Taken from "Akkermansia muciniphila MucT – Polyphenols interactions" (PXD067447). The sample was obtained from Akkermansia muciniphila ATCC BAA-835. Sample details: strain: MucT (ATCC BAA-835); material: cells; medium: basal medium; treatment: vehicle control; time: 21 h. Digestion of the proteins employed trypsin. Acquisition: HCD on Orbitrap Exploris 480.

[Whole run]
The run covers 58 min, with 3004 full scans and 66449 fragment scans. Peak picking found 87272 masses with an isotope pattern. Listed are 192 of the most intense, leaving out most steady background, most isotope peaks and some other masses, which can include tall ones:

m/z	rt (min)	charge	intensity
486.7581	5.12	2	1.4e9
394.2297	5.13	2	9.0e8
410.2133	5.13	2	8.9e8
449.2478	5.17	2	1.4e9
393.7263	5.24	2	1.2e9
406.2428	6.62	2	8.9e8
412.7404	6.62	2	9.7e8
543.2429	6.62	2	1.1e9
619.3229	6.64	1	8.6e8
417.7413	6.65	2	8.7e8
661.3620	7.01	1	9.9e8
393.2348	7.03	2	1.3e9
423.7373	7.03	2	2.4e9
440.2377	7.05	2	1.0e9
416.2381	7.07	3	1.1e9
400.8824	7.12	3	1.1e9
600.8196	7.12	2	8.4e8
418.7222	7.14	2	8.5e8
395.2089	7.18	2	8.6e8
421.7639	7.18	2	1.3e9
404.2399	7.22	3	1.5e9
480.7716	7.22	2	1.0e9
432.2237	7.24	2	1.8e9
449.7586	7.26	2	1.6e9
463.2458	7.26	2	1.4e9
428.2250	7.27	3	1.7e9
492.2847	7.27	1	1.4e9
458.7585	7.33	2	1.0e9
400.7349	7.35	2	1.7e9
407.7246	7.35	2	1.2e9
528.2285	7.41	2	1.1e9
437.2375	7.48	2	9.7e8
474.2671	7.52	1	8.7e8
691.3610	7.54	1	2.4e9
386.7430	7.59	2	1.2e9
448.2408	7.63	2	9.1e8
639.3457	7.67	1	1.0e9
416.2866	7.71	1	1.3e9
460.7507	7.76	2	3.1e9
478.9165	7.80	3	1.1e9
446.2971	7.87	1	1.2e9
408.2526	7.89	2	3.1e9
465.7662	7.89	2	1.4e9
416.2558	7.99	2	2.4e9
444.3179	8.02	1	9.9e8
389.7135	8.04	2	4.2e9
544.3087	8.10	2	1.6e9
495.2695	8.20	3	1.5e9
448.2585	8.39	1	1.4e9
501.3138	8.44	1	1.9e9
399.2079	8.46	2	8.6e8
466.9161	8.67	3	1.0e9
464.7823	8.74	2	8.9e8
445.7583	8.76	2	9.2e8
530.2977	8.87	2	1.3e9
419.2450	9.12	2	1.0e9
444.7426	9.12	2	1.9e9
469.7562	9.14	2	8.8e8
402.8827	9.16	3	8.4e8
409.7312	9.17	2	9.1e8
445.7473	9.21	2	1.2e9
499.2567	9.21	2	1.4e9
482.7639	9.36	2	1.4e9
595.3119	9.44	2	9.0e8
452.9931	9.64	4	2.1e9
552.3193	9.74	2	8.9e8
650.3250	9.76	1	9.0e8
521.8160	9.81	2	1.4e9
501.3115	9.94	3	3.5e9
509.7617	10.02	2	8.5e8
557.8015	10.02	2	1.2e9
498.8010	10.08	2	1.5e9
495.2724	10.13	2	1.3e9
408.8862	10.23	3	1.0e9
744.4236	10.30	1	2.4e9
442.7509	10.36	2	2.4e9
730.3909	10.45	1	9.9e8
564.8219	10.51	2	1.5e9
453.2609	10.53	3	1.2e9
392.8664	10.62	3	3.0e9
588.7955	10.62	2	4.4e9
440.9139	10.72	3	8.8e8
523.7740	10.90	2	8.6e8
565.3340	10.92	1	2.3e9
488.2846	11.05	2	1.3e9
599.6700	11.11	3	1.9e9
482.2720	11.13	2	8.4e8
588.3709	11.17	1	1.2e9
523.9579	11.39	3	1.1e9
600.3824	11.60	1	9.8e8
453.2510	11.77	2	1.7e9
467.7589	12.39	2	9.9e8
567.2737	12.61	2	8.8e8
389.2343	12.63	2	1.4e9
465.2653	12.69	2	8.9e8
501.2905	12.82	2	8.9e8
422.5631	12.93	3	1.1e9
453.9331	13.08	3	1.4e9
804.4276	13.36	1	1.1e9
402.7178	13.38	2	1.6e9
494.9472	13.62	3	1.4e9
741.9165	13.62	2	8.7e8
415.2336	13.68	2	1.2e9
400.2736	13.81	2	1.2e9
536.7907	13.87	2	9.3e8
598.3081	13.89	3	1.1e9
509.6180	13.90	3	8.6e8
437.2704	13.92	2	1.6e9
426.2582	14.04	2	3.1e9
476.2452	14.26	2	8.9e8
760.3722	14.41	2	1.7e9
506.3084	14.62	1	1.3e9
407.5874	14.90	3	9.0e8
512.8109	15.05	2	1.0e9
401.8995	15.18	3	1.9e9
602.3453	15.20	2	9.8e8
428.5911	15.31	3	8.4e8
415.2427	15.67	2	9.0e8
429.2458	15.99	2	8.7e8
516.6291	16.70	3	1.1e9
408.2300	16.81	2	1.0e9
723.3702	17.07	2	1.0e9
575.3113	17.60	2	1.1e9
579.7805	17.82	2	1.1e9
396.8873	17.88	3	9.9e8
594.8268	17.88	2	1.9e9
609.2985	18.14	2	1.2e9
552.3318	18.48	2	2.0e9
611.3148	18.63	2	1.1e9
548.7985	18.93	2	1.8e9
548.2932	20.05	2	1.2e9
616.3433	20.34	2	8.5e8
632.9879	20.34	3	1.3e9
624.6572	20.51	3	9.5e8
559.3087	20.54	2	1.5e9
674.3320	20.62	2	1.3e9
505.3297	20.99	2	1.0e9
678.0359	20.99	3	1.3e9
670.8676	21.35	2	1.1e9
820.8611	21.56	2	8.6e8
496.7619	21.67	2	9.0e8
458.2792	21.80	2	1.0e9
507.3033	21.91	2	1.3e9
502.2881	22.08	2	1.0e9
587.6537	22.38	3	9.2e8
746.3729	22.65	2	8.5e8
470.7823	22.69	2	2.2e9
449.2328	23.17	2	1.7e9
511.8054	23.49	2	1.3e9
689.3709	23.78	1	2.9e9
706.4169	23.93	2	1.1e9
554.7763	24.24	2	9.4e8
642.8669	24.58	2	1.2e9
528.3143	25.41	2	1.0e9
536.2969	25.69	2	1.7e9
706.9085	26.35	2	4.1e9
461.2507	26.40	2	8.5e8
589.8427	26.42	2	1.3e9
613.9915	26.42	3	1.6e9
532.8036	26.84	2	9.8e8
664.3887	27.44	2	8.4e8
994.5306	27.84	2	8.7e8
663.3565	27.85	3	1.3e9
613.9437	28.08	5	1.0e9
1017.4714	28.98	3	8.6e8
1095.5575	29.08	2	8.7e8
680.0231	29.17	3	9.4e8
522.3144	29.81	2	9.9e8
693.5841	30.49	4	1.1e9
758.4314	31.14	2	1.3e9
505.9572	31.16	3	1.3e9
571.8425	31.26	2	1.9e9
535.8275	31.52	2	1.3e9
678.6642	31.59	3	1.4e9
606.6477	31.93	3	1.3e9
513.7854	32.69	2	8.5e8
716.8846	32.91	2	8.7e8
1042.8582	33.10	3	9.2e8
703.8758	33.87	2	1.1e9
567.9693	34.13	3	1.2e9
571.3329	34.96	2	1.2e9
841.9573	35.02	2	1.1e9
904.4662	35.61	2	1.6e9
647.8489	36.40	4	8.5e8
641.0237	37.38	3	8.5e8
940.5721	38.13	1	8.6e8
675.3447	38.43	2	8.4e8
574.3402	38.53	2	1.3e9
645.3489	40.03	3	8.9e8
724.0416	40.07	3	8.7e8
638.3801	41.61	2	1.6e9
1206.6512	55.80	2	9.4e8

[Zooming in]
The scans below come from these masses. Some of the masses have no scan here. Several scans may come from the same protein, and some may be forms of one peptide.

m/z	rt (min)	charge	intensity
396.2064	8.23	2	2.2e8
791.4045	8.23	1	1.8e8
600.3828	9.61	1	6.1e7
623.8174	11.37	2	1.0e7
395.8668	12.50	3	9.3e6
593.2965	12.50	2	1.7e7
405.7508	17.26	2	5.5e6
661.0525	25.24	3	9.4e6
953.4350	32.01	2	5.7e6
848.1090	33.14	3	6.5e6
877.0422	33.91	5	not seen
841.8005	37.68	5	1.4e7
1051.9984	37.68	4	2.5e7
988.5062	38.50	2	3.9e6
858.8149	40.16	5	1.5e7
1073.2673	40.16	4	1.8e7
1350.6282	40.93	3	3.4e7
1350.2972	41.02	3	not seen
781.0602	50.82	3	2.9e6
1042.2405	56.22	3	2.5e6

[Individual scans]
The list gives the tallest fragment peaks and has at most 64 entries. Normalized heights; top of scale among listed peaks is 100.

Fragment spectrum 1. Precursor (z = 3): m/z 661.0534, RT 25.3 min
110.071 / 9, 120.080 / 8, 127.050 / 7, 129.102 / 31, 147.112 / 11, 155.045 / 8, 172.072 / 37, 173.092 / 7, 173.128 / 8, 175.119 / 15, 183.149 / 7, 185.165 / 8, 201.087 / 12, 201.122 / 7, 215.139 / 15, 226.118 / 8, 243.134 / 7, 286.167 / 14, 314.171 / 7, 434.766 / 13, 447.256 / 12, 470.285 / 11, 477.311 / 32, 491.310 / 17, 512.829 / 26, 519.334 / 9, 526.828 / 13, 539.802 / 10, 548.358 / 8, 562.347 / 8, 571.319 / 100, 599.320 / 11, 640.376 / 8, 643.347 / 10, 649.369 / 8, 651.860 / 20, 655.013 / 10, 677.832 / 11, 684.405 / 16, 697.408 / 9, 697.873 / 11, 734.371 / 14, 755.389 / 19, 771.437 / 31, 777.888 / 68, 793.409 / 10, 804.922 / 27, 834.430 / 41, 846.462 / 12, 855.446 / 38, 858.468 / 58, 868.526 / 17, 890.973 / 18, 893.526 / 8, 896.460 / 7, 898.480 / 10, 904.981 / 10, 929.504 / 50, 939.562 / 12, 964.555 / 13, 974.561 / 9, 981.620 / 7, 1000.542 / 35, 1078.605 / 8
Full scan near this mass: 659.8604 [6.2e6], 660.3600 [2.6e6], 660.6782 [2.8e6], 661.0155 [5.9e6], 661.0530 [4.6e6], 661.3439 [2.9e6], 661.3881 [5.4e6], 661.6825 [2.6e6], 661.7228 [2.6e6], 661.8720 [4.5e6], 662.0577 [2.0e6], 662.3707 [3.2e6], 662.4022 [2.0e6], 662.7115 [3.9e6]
Best match: IVRIKEEIAASSLPEAVR
Probability: 90%
From: Uncharacterized protein (Amuc_1409, B2UKV9)
Fragment assignments: 175.119 is y1 +R, 571.319 is y5, 286.167 is y5^2, 684.405 is y6 +L, 771.437 is y7 +S, 858.468 is y8 +S, 929.504 is y9 +A, 1000.542 is y10 +A, 868.526 is b7, 434.766 is b7^2, 491.310 is b8^2 +I, 526.828 is b9^2 +A, 562.347 is b10^2 +A, 640.376 is b12-H2O^2, 697.408 is b13-NH3^2, 185.165 is a2, 314.171 is EIA internal

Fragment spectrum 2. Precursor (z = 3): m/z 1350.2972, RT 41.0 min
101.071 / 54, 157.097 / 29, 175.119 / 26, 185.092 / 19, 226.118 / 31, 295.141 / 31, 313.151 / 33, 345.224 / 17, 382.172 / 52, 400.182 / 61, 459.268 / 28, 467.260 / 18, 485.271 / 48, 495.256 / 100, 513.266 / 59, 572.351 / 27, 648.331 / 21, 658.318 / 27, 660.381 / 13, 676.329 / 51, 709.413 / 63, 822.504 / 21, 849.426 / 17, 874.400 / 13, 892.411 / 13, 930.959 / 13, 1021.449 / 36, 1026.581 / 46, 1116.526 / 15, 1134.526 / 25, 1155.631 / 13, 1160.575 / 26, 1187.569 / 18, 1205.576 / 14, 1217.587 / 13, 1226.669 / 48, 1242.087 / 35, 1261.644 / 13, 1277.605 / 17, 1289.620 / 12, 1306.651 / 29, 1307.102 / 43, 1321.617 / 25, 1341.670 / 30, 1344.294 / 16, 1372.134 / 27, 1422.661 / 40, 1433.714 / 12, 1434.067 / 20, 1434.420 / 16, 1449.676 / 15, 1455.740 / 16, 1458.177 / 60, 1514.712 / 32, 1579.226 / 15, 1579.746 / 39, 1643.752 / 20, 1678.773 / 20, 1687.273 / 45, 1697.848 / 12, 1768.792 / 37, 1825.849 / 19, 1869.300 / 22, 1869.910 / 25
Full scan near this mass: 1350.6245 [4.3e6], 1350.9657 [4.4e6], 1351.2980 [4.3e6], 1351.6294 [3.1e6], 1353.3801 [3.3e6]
Best match: SPQSLYSEEIATMEGGHEELYNQNDAEGFIHLNGLR
Probability: 99%
From: Argininosuccinate synthase (argG, B2UP27)
Fragment assignments: 175.119 is y1 +R, 345.224 is y3 +GL, 459.268 is y4 +N, 572.351 is y5 +L, 709.413 is y6 +H, 822.504 is y7 +I, 1026.581 is y9 +GF, 1155.631 is y10 +E, 1226.669 is y11 +A, 1341.670 is y12 +D, 1455.740 is y13 +N, 1697.848 is y15 +NQ, 849.426 is y15^2, 930.959 is y16^2 +Y, 1116.526 is y19^2 +EEL, 1242.087 is y22^2 +GGH, 1372.134 is y24^2 +ME, 1422.661 is y25^2 +T, 1458.177 is y26^2 +A, 1514.712 is y27^2 +I, 1579.226 is y28^2 +E, 1643.752 is y29^2 +E, 1687.273 is y30^2 +S, 1768.792 is y31^2 +Y, 185.092 is b2 +SP, 313.151 is b3 +Q, 400.182 is b4 +S, 513.266 is b5 +L, 676.329 is b6 +Y, 892.411 is b8 +SE, 1021.449 is b9 +E, 1134.526 is b10 +I, 1205.576 is b11 +A, 1449.676 is y26-NH3^2, 1678.773 is y30-NH3^2, 295.141 is b3-H2O, 382.172 is b4-H2O, 495.256 is b5-H2O, 658.318 is b6-H2O, 874.400 is b8-H2O, 1187.569 is b11-H2O, 157.097 is a2, 485.271 is a5, 648.331 is a6, 1344.294 is parent-H2O^3, 226.118 is PQ internal, 101.071 is immonium Q

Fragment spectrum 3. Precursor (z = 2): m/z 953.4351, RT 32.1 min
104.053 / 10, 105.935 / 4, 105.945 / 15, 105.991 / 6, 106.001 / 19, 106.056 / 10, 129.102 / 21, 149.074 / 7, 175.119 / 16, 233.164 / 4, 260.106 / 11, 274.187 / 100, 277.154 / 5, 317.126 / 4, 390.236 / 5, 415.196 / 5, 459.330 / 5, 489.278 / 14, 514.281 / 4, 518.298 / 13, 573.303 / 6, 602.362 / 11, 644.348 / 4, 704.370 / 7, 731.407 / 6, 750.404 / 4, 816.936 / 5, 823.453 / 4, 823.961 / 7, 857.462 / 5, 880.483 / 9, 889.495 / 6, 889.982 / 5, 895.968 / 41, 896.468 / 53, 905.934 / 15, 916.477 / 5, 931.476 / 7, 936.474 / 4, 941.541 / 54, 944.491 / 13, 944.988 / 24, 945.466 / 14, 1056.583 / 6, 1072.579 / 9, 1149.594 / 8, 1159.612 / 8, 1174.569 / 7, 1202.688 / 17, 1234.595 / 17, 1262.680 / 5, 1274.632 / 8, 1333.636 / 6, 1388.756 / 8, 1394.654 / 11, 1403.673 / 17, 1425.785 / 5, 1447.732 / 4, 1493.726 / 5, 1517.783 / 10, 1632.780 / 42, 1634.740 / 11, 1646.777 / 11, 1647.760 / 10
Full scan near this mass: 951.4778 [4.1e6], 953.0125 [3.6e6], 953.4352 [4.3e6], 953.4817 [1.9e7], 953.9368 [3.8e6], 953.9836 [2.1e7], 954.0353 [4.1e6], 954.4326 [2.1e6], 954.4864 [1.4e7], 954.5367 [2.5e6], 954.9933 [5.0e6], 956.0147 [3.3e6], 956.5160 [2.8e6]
Best match: MQGGEEDSMPLELGGISR
Probability: 99%
From: Cytochrome c domain-containing protein (CXT95_10230, A0A2N8HYE2)
Fragment assignments: 175.119 is y1 +R, 489.278 is y5, 602.362 is y6 +L, 731.407 is y7 +E, 941.541 is y9 +PL, 1072.579 is y10 +M, 1159.612 is y11 +S, 1274.632 is y12 +D, 1403.673 is y13 +E, 1646.777 is y16 +GGE, 260.106 is b2 +MQ, 317.126 is b3 +G, 104.053 is immonium M
Likely interfering peptide: FLKEWPFDRLDALKK [z=2] - 459.330 is y4, 518.298 is b4, 1202.688 is y10, 1447.732 is b11

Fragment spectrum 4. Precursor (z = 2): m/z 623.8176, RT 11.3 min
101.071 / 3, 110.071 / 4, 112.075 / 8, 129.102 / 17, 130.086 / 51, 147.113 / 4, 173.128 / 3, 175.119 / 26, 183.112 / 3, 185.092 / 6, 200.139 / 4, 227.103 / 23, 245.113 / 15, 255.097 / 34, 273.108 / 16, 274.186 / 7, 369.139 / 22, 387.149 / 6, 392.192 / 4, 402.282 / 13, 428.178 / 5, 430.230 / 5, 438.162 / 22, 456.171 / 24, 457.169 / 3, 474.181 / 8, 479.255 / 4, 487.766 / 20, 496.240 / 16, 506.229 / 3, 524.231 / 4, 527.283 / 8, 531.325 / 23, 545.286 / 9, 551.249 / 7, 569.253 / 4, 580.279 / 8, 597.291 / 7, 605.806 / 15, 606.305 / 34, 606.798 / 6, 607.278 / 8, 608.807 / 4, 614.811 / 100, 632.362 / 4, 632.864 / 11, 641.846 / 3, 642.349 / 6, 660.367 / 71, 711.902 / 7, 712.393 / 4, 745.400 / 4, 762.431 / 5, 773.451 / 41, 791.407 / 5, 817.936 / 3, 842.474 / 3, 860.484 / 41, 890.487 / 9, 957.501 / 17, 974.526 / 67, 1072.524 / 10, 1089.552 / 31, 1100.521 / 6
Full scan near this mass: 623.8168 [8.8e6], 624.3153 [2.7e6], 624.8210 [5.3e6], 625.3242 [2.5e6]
Best match: no peptide assigned

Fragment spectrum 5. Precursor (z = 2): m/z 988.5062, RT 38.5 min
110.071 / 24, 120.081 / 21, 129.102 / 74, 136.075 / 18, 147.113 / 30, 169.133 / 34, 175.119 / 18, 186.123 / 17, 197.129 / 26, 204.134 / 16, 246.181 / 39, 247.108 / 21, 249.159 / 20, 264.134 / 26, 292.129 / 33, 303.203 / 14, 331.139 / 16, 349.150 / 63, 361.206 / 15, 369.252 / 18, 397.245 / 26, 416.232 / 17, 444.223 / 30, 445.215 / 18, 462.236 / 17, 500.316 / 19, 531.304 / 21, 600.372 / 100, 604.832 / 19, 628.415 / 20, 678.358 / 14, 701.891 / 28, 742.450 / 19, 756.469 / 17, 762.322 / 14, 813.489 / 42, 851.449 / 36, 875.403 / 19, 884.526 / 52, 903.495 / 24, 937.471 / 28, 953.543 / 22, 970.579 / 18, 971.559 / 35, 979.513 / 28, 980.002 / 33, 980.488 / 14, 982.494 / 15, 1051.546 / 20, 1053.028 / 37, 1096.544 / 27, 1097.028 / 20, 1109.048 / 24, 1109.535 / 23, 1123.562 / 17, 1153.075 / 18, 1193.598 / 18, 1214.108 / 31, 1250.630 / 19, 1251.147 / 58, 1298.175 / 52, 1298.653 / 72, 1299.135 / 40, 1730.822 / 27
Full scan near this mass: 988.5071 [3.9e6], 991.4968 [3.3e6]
Best match: IYEAEFRINGFQFDVK
Probability: 90%
From: Uncharacterized protein (Amuc_1409, B2UKV9)
Fragment assignments: 147.113 is y1 +K, 246.181 is y2 +V, 361.206 is y3 +D, 1193.598 is b10, 1730.822 is b14, 129.102 is y1-H2O, 249.159 is a2, 120.081 is immonium F, 136.075 is immonium Y
Likely interfering peptide: QYGLPVLSPVDDDGKYTEEVGVPSLVGK [z=3] - 204.134 is y2, 292.129 is b2, 303.203 is y3, 349.150 is b3, 462.236 is b4, 600.372 is y6

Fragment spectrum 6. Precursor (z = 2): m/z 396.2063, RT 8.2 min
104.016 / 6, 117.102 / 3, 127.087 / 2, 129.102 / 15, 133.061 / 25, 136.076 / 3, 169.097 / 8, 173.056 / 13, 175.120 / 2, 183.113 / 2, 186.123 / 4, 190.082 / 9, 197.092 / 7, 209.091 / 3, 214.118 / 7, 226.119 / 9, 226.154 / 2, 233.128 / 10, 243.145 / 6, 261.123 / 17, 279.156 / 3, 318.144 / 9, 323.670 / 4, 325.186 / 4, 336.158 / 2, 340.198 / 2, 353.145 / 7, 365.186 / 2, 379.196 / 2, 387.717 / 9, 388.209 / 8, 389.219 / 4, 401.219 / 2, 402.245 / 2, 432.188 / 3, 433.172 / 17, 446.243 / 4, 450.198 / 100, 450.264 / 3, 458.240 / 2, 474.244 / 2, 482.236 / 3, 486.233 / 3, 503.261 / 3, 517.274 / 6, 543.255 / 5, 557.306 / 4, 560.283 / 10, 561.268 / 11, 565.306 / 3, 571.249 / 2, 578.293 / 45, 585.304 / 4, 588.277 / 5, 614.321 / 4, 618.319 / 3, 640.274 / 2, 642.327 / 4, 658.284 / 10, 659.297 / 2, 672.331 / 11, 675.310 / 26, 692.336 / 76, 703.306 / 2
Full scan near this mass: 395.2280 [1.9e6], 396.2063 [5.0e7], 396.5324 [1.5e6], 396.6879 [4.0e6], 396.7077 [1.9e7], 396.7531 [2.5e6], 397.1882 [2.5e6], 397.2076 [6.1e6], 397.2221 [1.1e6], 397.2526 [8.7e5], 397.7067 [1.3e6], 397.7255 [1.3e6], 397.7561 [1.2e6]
Best match: VNKPYGN
Probability: 99%
From: Argininosuccinate synthase (argG, B2UP27)
Fragment assignments: 133.061 is y1 +N, 190.082 is y2 +G, 353.145 is y3 +Y, 450.198 is y4 +P, 578.293 is y5 +K, 692.336 is y6 +N, 214.118 is b2 +VN, 173.056 is y2-NH3, 432.188 is y4-H2O, 433.172 is y4-NH3, 561.268 is y5-NH3, 675.310 is y6-NH3, 197.092 is b2-NH3, 325.186 is b3-NH3, 585.304 is b5-NH3, 642.327 is b6-NH3, 186.123 is a2, 226.154 is KP internal, 233.128 is PY-CO internal, 243.145 is NK internal, 261.123 is PY internal, 318.144 is PYG internal, 340.198 is NKP internal, 389.219 is KPY internal, 446.243 is KPYG internal, 503.261 is NKPY internal, 136.076 is immonium Y

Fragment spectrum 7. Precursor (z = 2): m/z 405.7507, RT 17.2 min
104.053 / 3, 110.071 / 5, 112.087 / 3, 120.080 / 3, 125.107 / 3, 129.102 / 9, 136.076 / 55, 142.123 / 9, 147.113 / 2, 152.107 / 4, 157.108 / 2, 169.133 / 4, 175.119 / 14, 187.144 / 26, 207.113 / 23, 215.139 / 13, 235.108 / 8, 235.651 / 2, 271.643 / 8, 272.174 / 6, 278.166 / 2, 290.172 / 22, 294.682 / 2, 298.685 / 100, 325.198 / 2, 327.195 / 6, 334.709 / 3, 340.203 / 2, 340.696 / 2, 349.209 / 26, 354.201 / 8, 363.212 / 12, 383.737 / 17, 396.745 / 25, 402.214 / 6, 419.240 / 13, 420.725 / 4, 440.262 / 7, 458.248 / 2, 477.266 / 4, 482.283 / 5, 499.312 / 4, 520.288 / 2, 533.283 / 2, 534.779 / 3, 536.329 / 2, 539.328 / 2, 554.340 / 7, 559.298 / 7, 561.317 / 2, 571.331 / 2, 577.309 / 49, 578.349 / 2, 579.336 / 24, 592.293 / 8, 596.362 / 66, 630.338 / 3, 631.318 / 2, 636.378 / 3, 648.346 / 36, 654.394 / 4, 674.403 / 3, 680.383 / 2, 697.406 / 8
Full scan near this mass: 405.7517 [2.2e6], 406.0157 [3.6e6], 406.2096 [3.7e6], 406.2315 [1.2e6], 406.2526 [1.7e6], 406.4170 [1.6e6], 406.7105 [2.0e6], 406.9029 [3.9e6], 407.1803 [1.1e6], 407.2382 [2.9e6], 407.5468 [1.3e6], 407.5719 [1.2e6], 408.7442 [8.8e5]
Best match: TLRAPPR
Probability: 70%
Runners-up: something else, probability 30%
Fragment assignments: 175.119 is y1 +R, 272.174 is y2 +P, 440.262 is y4 +AP, 596.362 is y5 +R, 298.685 is y5^2, 215.139 is b2 +TL, 539.328 is b5 +RAP, 636.378 is b6 +P, 157.108 is y1-H2O, 579.336 is y5-NH3, 290.172 is y5-NH3^2, 187.144 is a2, 396.745 is parent-H2O^2, 325.198 is RAP internal, 112.087 is immonium R-NH3
Likely interfering peptide: YAGTPFR [z=2] - 235.108 is b2, 419.240 is y3, 520.288 is y4, 577.309 is y5, 648.346 is y6

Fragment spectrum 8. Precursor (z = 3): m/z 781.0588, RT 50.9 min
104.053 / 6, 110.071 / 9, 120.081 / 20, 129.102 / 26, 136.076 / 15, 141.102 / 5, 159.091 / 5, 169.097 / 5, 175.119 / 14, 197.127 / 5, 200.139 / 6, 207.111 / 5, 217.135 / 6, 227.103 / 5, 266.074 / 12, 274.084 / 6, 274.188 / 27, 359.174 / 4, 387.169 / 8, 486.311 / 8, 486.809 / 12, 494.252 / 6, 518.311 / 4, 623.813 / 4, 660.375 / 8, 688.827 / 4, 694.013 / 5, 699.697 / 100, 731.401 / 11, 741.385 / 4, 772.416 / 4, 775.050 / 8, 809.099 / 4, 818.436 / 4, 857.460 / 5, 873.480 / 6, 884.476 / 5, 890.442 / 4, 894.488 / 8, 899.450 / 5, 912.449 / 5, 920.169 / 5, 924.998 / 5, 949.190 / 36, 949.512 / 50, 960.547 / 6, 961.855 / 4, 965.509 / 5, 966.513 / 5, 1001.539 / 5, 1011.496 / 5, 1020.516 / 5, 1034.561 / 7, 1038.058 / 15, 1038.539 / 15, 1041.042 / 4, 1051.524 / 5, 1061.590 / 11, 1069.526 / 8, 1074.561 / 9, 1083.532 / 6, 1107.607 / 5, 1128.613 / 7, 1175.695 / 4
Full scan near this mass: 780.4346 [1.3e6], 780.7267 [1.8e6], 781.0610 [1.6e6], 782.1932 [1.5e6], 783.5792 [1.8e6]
Best match: unidentified

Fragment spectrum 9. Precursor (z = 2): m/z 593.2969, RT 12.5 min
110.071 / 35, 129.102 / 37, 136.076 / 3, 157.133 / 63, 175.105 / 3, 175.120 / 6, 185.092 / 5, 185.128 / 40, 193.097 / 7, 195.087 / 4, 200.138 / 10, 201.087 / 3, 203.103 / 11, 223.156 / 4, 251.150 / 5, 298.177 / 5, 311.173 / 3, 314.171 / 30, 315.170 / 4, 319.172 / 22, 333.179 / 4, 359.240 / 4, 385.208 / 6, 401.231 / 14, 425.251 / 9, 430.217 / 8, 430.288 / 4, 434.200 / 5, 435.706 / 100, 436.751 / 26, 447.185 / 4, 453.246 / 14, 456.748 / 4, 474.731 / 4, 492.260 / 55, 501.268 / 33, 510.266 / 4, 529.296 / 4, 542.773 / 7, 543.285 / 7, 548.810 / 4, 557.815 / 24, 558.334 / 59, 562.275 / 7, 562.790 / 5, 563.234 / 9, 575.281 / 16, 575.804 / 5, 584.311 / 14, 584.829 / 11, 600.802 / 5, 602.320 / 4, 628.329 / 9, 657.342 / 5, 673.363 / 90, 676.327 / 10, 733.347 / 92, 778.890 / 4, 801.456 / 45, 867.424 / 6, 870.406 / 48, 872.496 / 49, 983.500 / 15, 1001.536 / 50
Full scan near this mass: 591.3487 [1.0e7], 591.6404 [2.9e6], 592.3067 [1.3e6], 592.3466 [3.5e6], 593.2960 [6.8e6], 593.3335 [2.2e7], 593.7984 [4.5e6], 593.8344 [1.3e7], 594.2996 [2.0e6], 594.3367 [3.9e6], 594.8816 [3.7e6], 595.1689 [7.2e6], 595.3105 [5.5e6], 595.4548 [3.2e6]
Best match: TTIHGLEDGSR
Probability: 99%
From: Outer membrane protein beta-barrel domain-containing protein (Amuc_1687, B2UM61)
Fragment assignments: 175.120 is y1 +R, 319.172 is y3 +GS, 434.200 is y4 +D, 563.234 is y5 +E, 676.327 is y6 +L, 733.347 is y7 +G, 870.406 is y8 +H, 435.706 is y8^2, 983.500 is y9 +I, 542.773 is y10^2 +T, 203.103 is b2 +TT, 453.246 is b4 +IH, 510.266 is b5 +G, 867.424 is b8 +LED, 185.092 is b2-H2O, 298.177 is b3-H2O, 492.260 is b5-H2O, 175.105 is a2, 425.251 is a4, 110.071 is immonium H
Likely interfering peptide: AIEAKDGAALRA [z=2] - 185.128 is b2, 314.171 is b3, 359.240 is y3, 385.208 is b4, 558.334 is y6, 628.329 is b6, 673.363 is y7, 801.456 is y8, 872.496 is y9, 1001.536 is y10

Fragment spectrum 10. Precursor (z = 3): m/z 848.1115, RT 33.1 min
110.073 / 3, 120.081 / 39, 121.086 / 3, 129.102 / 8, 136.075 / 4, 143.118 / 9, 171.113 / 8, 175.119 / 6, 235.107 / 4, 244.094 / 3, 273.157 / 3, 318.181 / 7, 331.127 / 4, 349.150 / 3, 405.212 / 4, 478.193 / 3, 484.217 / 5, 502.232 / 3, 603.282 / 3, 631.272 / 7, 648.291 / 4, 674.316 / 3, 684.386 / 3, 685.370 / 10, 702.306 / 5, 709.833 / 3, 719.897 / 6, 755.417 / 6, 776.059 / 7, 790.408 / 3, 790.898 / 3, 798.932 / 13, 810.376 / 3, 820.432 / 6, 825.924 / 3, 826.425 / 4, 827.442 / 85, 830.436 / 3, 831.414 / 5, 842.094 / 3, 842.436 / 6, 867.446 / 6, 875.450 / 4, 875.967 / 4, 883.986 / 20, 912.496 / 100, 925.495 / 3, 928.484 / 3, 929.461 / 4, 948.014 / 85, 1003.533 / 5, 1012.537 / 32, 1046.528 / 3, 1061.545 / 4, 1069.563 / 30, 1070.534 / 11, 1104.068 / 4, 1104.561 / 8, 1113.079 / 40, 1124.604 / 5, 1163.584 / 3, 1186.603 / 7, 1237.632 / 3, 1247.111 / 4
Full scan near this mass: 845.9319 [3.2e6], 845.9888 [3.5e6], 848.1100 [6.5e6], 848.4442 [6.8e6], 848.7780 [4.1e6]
Best match: GLFSNEAGLGSAAIASAAAQNRNPVR
Probability: 99%
From: Amino acid carrier protein (Amuc_0040, B2UL98)
Fragment assignments: 175.119 is y1 +R, 684.386 is y13^2, 719.897 is y14^2 +A, 798.932 is y16^2 +SA, 827.442 is y17^2 +G, 883.986 is y18^2 +L, 912.496 is y19^2 +G, 948.014 is y20^2 +A, 1012.537 is y21^2 +E, 1069.563 is y22^2 +N, 1113.079 is y23^2 +S, 1186.603 is y24^2 +F, 171.113 is b2 +GL, 318.181 is b3 +F, 405.212 is b4 +S, 648.291 is b6 +NE, 1237.632 is y12-NH3, 1003.533 is y21-H2O^2, 1104.068 is y23-H2O^2, 1104.561 is y23-NH3^2, 502.232 is b5-NH3, 631.272 is b6-NH3, 702.306 is b7-NH3, 143.118 is a2, 842.436 is parent-NH3^3, 235.107 is FS internal, 244.094 is NE internal, 331.127 is SNE internal, 349.150 is FSN internal, 478.193 is FSNE internal, 120.081 is immonium F, 121.086 is immonium F isotope

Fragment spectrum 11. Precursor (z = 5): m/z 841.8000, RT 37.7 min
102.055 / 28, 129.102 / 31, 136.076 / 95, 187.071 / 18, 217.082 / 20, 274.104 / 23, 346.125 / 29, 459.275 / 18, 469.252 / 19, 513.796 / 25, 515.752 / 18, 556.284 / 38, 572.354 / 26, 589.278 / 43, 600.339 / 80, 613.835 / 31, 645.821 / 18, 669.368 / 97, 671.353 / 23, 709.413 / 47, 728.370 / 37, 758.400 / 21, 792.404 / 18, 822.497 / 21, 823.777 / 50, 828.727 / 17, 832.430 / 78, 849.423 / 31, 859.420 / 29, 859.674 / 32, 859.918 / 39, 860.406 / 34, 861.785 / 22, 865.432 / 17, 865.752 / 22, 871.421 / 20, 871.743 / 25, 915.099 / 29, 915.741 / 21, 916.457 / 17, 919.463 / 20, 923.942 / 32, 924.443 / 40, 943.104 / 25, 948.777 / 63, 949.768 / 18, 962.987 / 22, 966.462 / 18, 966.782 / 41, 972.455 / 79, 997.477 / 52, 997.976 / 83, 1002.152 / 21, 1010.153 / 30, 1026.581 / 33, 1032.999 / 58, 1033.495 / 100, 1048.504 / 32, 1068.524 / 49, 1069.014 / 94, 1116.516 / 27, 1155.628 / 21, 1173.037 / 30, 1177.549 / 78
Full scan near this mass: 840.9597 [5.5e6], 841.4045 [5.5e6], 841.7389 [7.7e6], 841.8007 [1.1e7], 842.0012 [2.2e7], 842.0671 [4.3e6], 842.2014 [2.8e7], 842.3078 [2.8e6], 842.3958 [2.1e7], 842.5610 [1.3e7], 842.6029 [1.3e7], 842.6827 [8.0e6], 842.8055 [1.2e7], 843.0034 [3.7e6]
Compared with scan 2, this peptide measures about 156.09 Da heavier. The peaks in common include scan 2's y4, y5, y6, y7, y9, y10 and y15^2. Moved by the same mass: that scan's b3 to 469.252 (b4 here), b4 to 556.284 (b5 here), b5 to 669.368 (b6 here), b6 to 832.430 (b7 here), b8 to 1048.504 (b9 here).
Best match: RSPQSLYSEEIATMEGGHEELYNQNDAEGFIHLNGLR
Probability: 99%
From: Argininosuccinate synthase (argG, B2UP27)
Fragment assignments: 459.275 is y4, 572.354 is y5 +L, 709.413 is y6 +H, 822.497 is y7 +I, 1026.581 is y9 +GF, 513.796 is y9^2, 1155.628 is y10 +E, 613.835 is y11^2 +A, 671.353 is y12^2 +D, 728.370 is y13^2 +N, 792.404 is y14^2 +Q, 849.423 is y15^2 +N, 871.421 is y23^3, 915.099 is y24^3 +M, 948.777 is y25^3 +T, 972.455 is y26^3 +A, 1010.153 is y27^3 +I, 469.252 is b4, 556.284 is b5 +S, 669.368 is b6 +L, 832.430 is b7 +Y, 919.463 is b8 +S, 1048.504 is b9 +E, 1177.549 is b10 +E, 589.278 is b10^2, 645.821 is b11^2 +I, 1116.516 is b20^2, 1173.037 is b21^2 +L, 515.752 is b9-H2O^2, 187.071 is EG internal, 217.082 is SE internal, 346.125 is SEE internal, 102.055 is immonium E, 136.076 is immonium Y

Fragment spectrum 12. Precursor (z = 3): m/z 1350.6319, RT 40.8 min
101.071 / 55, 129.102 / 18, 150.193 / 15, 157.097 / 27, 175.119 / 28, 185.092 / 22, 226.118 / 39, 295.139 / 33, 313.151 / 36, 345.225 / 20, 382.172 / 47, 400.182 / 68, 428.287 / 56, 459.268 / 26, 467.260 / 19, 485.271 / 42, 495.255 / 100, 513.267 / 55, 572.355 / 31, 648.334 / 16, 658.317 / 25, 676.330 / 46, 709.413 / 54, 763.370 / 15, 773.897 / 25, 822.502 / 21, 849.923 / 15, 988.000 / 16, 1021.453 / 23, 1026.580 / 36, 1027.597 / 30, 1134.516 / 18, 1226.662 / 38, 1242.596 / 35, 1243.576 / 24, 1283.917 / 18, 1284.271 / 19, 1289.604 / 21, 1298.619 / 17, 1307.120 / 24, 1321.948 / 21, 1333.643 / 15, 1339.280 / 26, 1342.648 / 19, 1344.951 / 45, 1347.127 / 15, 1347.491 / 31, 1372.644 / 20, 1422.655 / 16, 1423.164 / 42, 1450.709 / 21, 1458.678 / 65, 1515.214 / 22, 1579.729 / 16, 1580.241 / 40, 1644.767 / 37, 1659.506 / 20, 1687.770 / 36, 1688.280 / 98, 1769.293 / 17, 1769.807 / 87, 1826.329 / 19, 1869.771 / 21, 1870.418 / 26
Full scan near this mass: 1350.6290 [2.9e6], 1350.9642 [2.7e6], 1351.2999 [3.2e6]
Best match: SPQSLYSEEIATMEGGHEELYNQDDAEGFIHLNGLR
Probability: 90%
From: Argininosuccinate synthase (argG, B2UP27) (or a close relative)
Fragment assignments: 175.119 is y1 +R, 345.225 is y3 +GL, 459.268 is y4 +N, 572.355 is y5 +L, 709.413 is y6 +H, 822.502 is y7 +I, 1026.580 is y9 +GF, 1226.662 is y11 +AE, 849.923 is y15^2, 988.000 is y17^2 +LY, 1242.596 is y22^2, 1307.120 is y23^2 +E, 1372.644 is y24^2 +M, 1423.164 is y25^2 +T, 1458.678 is y26^2 +A, 1515.214 is y27^2 +I, 1579.729 is y28^2 +E, 1687.770 is y30^2 +SE, 1769.293 is y31^2 +Y, 185.092 is b2 +SP, 313.151 is b3 +Q, 400.182 is b4 +S, 513.267 is b5 +L, 676.330 is b6 +Y, 763.370 is b7 +S, 1021.453 is b9 +EE, 1134.516 is b10 +I, 295.139 is b3-H2O, 382.172 is b4-H2O, 495.255 is b5-H2O, 658.317 is b6-H2O, 1289.604 is b12-NH3, 157.097 is a2, 485.271 is a5, 648.334 is a6, 1344.951 is parent-NH3^3, 226.118 is PQ internal, 101.071 is immonium Q, 1580.241 is y28^2 isotope, 1688.280 is y30^2 isotope

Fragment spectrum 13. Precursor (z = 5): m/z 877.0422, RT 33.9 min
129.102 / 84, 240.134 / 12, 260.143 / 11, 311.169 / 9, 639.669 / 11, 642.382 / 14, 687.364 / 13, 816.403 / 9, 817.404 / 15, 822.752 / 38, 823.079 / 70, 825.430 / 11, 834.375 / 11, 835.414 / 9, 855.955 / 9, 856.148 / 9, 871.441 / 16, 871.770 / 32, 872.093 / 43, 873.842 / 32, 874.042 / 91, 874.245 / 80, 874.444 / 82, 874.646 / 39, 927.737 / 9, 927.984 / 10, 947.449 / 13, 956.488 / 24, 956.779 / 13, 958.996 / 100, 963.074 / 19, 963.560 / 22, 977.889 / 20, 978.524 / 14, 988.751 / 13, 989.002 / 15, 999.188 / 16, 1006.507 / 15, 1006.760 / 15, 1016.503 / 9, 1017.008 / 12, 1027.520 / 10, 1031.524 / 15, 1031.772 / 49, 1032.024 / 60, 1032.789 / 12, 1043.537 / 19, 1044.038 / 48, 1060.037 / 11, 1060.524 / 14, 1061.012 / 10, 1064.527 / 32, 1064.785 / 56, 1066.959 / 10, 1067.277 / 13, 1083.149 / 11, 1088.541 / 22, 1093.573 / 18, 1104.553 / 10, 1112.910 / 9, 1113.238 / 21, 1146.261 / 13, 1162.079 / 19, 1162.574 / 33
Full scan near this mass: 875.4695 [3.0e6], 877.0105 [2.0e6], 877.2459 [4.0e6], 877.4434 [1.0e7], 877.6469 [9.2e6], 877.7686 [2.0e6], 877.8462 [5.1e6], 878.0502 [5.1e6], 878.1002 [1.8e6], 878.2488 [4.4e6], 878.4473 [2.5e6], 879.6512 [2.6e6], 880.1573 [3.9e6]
Best match: no confident match

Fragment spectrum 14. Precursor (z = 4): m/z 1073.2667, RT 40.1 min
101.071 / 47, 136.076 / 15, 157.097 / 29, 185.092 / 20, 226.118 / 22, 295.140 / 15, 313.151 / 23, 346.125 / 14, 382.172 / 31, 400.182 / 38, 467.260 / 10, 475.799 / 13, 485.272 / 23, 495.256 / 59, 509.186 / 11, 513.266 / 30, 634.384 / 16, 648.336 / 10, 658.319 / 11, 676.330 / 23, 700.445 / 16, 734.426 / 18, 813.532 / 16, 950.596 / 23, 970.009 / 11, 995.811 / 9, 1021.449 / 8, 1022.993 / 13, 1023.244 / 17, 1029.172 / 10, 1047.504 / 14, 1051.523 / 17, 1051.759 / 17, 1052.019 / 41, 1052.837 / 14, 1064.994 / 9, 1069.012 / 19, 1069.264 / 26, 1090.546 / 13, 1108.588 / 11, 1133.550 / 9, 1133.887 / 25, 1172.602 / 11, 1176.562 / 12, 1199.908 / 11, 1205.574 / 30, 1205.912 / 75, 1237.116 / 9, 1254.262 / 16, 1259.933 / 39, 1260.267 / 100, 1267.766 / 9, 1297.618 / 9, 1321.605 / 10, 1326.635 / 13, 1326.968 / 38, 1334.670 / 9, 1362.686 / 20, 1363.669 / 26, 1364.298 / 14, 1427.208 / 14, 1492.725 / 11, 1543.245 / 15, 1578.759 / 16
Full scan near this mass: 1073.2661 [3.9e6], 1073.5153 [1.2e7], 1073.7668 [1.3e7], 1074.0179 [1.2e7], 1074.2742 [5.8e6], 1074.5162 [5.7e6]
Relative to scan 2, this peptide measures about 241.17 Da heavier. The peaks in common include that scan's b2, b3, b4, b5, b6, b9 and b11. Moved by the same mass, divided by the ion's charge: scan 2's y4 to 700.445 (y6 here), y5 to 813.532 (y7 here), y6 to 950.596 (y8 here), y9 to 1267.766 (y11 here), y15^2 to 970.009 (y17^2 here).
Best match: SPQSLYSEEIATMEGGHEELYNQNDAEGFIHLNGLRLK
Probability: 99%
From: Argininosuccinate synthase (argG, B2UP27)
Fragment assignments: 700.445 is y6, 813.532 is y7 +L, 950.596 is y8 +H, 475.799 is y8^2, 1267.766 is y11 +GFI, 634.384 is y11^2, 734.426 is y13^2 +AE, 970.009 is y17^2, 1172.602 is y20^2 +ELY, 1237.116 is y21^2 +E, 1362.686 is y24^2 +GGH, 1427.208 is y25^2 +E, 1492.725 is y26^2 +M, 1543.245 is y27^2 +T, 1029.172 is y27^3, 1578.759 is y28^2 +A, 1052.837 is y28^3, 1090.546 is y29^3 +I, 1133.550 is y30^3 +E, 1176.562 is y31^3 +E, 1259.933 is y33^3 +YS, 1297.618 is y34^3 +L, 1326.635 is y35^3 +S, 185.092 is b2 +SP, 313.151 is b3 +Q, 400.182 is b4 +S, 513.266 is b5 +L, 676.330 is b6 +Y, 1021.449 is b9 +SEE, 1205.574 is b11 +IA, 295.140 is b3-H2O, 382.172 is b4-H2O, 495.256 is b5-H2O, 658.319 is b6-H2O, 157.097 is a2, 485.272 is a5, 648.336 is a6, 1069.012 is parent-NH3^4, 226.118 is PQ internal, 346.125 is SEE internal, 509.186 is YSEE internal, 101.071 is immonium Q, 136.076 is immonium Y, 1069.264 is parent-NH3^4 isotope, 1133.887 is y30^3 isotope, 1260.267 is y33^3 isotope, 1326.968 is y35^3 isotope

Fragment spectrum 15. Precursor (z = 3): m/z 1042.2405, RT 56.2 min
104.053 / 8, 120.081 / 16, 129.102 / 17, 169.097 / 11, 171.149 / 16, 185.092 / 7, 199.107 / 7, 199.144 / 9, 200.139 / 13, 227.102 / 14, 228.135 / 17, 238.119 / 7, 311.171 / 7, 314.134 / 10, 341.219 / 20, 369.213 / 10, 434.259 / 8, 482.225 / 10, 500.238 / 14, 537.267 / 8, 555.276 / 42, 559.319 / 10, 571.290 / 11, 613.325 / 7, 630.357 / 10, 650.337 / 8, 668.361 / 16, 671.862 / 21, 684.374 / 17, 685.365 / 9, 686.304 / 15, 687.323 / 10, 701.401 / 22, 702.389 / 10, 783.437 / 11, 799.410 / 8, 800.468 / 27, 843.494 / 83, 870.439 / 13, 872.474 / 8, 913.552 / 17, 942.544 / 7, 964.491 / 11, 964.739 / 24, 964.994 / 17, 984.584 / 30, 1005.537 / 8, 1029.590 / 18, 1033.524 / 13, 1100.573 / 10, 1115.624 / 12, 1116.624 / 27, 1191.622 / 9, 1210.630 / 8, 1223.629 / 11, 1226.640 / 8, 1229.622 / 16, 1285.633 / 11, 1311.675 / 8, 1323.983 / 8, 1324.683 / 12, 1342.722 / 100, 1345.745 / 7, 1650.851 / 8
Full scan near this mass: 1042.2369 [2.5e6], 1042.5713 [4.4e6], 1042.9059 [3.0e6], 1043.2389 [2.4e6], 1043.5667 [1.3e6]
Best match: NILFAAAVLAMPSALADIPESSVPAAAVSSIK
Probability: 90%
From: Uncharacterized protein (Amuc_1409, B2UKV9)
Fragment assignments: 434.259 is y4, 843.494 is y9, 942.544 is y10 +V, 1029.590 is y11 +S, 1116.624 is y12 +S, 1342.722 is y14 +PE, 671.862 is y14^2, 1005.537 is y21^2, 228.135 is b2 +NI, 341.219 is b3 +L, 559.319 is b5 +FA, 630.357 is b6 +A, 701.401 is b7 +A, 800.468 is b8 +V, 913.552 is b9 +L, 984.584 is b10 +A, 1115.624 is b11 +M, 129.102 is y1-H2O, 613.325 is b6-NH3, 684.374 is b7-NH3, 783.437 is b8-NH3, 200.139 is a2, 169.097 is PA internal, 185.092 is PS internal, 199.107 is PE-CO internal, 227.102 is PE internal, 311.171 is PAAA internal, 314.134 is PES internal, 369.213 is PSAL internal, 555.276 is PSALAD internal, 104.053 is immonium M, 120.081 is immonium F

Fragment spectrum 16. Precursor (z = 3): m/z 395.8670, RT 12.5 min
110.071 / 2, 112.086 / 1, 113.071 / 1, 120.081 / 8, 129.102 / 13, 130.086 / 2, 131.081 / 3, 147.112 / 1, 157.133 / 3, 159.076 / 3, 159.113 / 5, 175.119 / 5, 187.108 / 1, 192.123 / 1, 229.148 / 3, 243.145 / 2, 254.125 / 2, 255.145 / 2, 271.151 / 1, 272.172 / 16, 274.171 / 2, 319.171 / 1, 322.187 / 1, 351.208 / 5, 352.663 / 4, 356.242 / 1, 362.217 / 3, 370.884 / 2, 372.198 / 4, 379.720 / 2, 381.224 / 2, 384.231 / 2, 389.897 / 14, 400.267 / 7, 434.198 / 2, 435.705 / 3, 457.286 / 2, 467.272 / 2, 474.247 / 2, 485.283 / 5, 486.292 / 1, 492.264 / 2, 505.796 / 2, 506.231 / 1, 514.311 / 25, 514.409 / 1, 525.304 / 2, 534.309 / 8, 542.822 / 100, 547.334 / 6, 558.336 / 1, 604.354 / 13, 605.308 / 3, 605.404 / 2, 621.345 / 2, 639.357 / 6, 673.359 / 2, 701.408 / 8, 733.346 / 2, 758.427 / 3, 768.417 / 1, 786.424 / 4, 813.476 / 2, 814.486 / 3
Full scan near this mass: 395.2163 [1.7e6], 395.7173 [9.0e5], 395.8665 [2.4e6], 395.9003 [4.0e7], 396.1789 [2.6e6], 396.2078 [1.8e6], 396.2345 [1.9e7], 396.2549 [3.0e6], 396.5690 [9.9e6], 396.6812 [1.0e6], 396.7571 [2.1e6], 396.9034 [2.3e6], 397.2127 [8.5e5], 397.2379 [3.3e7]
The same neutral mass as scan 9, at another charge and at about the same time. Shared peaks include scan 9's y1, y3, y4, y7 and y8^2.
Best match: TTIHGLEDGSR
Probability: 90%
From: Outer membrane protein beta-barrel domain-containing protein (Amuc_1687, B2UM61)
Fragment assignments: 175.119 is y1 +R, 319.171 is y3 +GS, 434.198 is y4 +D, 733.346 is y7 +GLE, 435.705 is y8^2 +H, 110.071 is immonium H, 112.086 is immonium R-NH3
Likely interfering peptide: TGGRLPGFKPR [z=3] - 159.076 is b2, 272.172 is y2, 372.198 is b4, 400.267 is y3, 485.283 is b5, 547.334 is y4, 604.354 is y5, 639.357 is b7, 701.408 is y6, 786.424 is b8, 814.486 is y7

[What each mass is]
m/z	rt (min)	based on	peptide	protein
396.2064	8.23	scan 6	VNKPYGN	argG
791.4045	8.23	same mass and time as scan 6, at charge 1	VNKPYGN	argG
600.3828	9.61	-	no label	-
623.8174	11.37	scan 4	no label	-
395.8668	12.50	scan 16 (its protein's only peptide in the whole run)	TTIHGLEDGSR	Outer membrane protein beta-barrel domain-containing protein (B2UM61) (rests on one peptide)
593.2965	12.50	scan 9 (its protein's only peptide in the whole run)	TTIHGLEDGSR	Outer membrane protein beta-barrel domain-containing protein (B2UM61) (rests on one peptide)
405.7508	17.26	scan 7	TLRAPPR (uncertain)	-
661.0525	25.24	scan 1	IVRIKEEIAASSLPEAVR	Uncharacterized protein (B2UKV9)
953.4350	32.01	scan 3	MQGGEEDSMPLELGGISR	Cytochrome c domain-containing protein (A0A2N8HYE2)
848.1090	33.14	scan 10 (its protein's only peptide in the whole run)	GLFSNEAGLGSAAIASAAAQNRNPVR	Amino acid carrier protein (B2UL98) (rests on one peptide)
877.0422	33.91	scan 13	no label	-
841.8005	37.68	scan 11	RSPQSLYSEEIATMEGGHEELYNQNDAEGFIHLNGLR	argG
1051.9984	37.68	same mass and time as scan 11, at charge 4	RSPQSLYSEEIATMEGGHEELYNQNDAEGFIHLNGLR	argG
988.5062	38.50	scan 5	IYEAEFRINGFQFDVK	Uncharacterized protein (B2UKV9)
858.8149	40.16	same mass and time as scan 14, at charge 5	SPQSLYSEEIATMEGGHEELYNQNDAEGFIHLNGLRLK	argG
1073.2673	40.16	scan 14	SPQSLYSEEIATMEGGHEELYNQNDAEGFIHLNGLRLK	argG
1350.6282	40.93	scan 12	SPQSLYSEEIATMEGGHEELYNQDDAEGFIHLNGLR	argG (or a close relative)
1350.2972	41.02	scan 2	SPQSLYSEEIATMEGGHEELYNQNDAEGFIHLNGLR	argG
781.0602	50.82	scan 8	no label	-
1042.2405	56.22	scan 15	NILFAAAVLAMPSALADIPESSVPAAAVSSIK	Uncharacterized protein (B2UKV9)

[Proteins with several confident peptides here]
- Scans 1, 5 and 15: 3 peptides of Uncharacterized protein (Amuc_1409, B2UKV9). These scans cover residues 7-38, 59-74 and 81-98 of its 150 residues.
- Scans 2, 6, 11, 12 and 14: 5 peptides of Argininosuccinate synthase (argG, B2UP27). These scans cover residues 381-419 and 424-430 of its 430 residues. 1 of the peptides could also come from a close relative.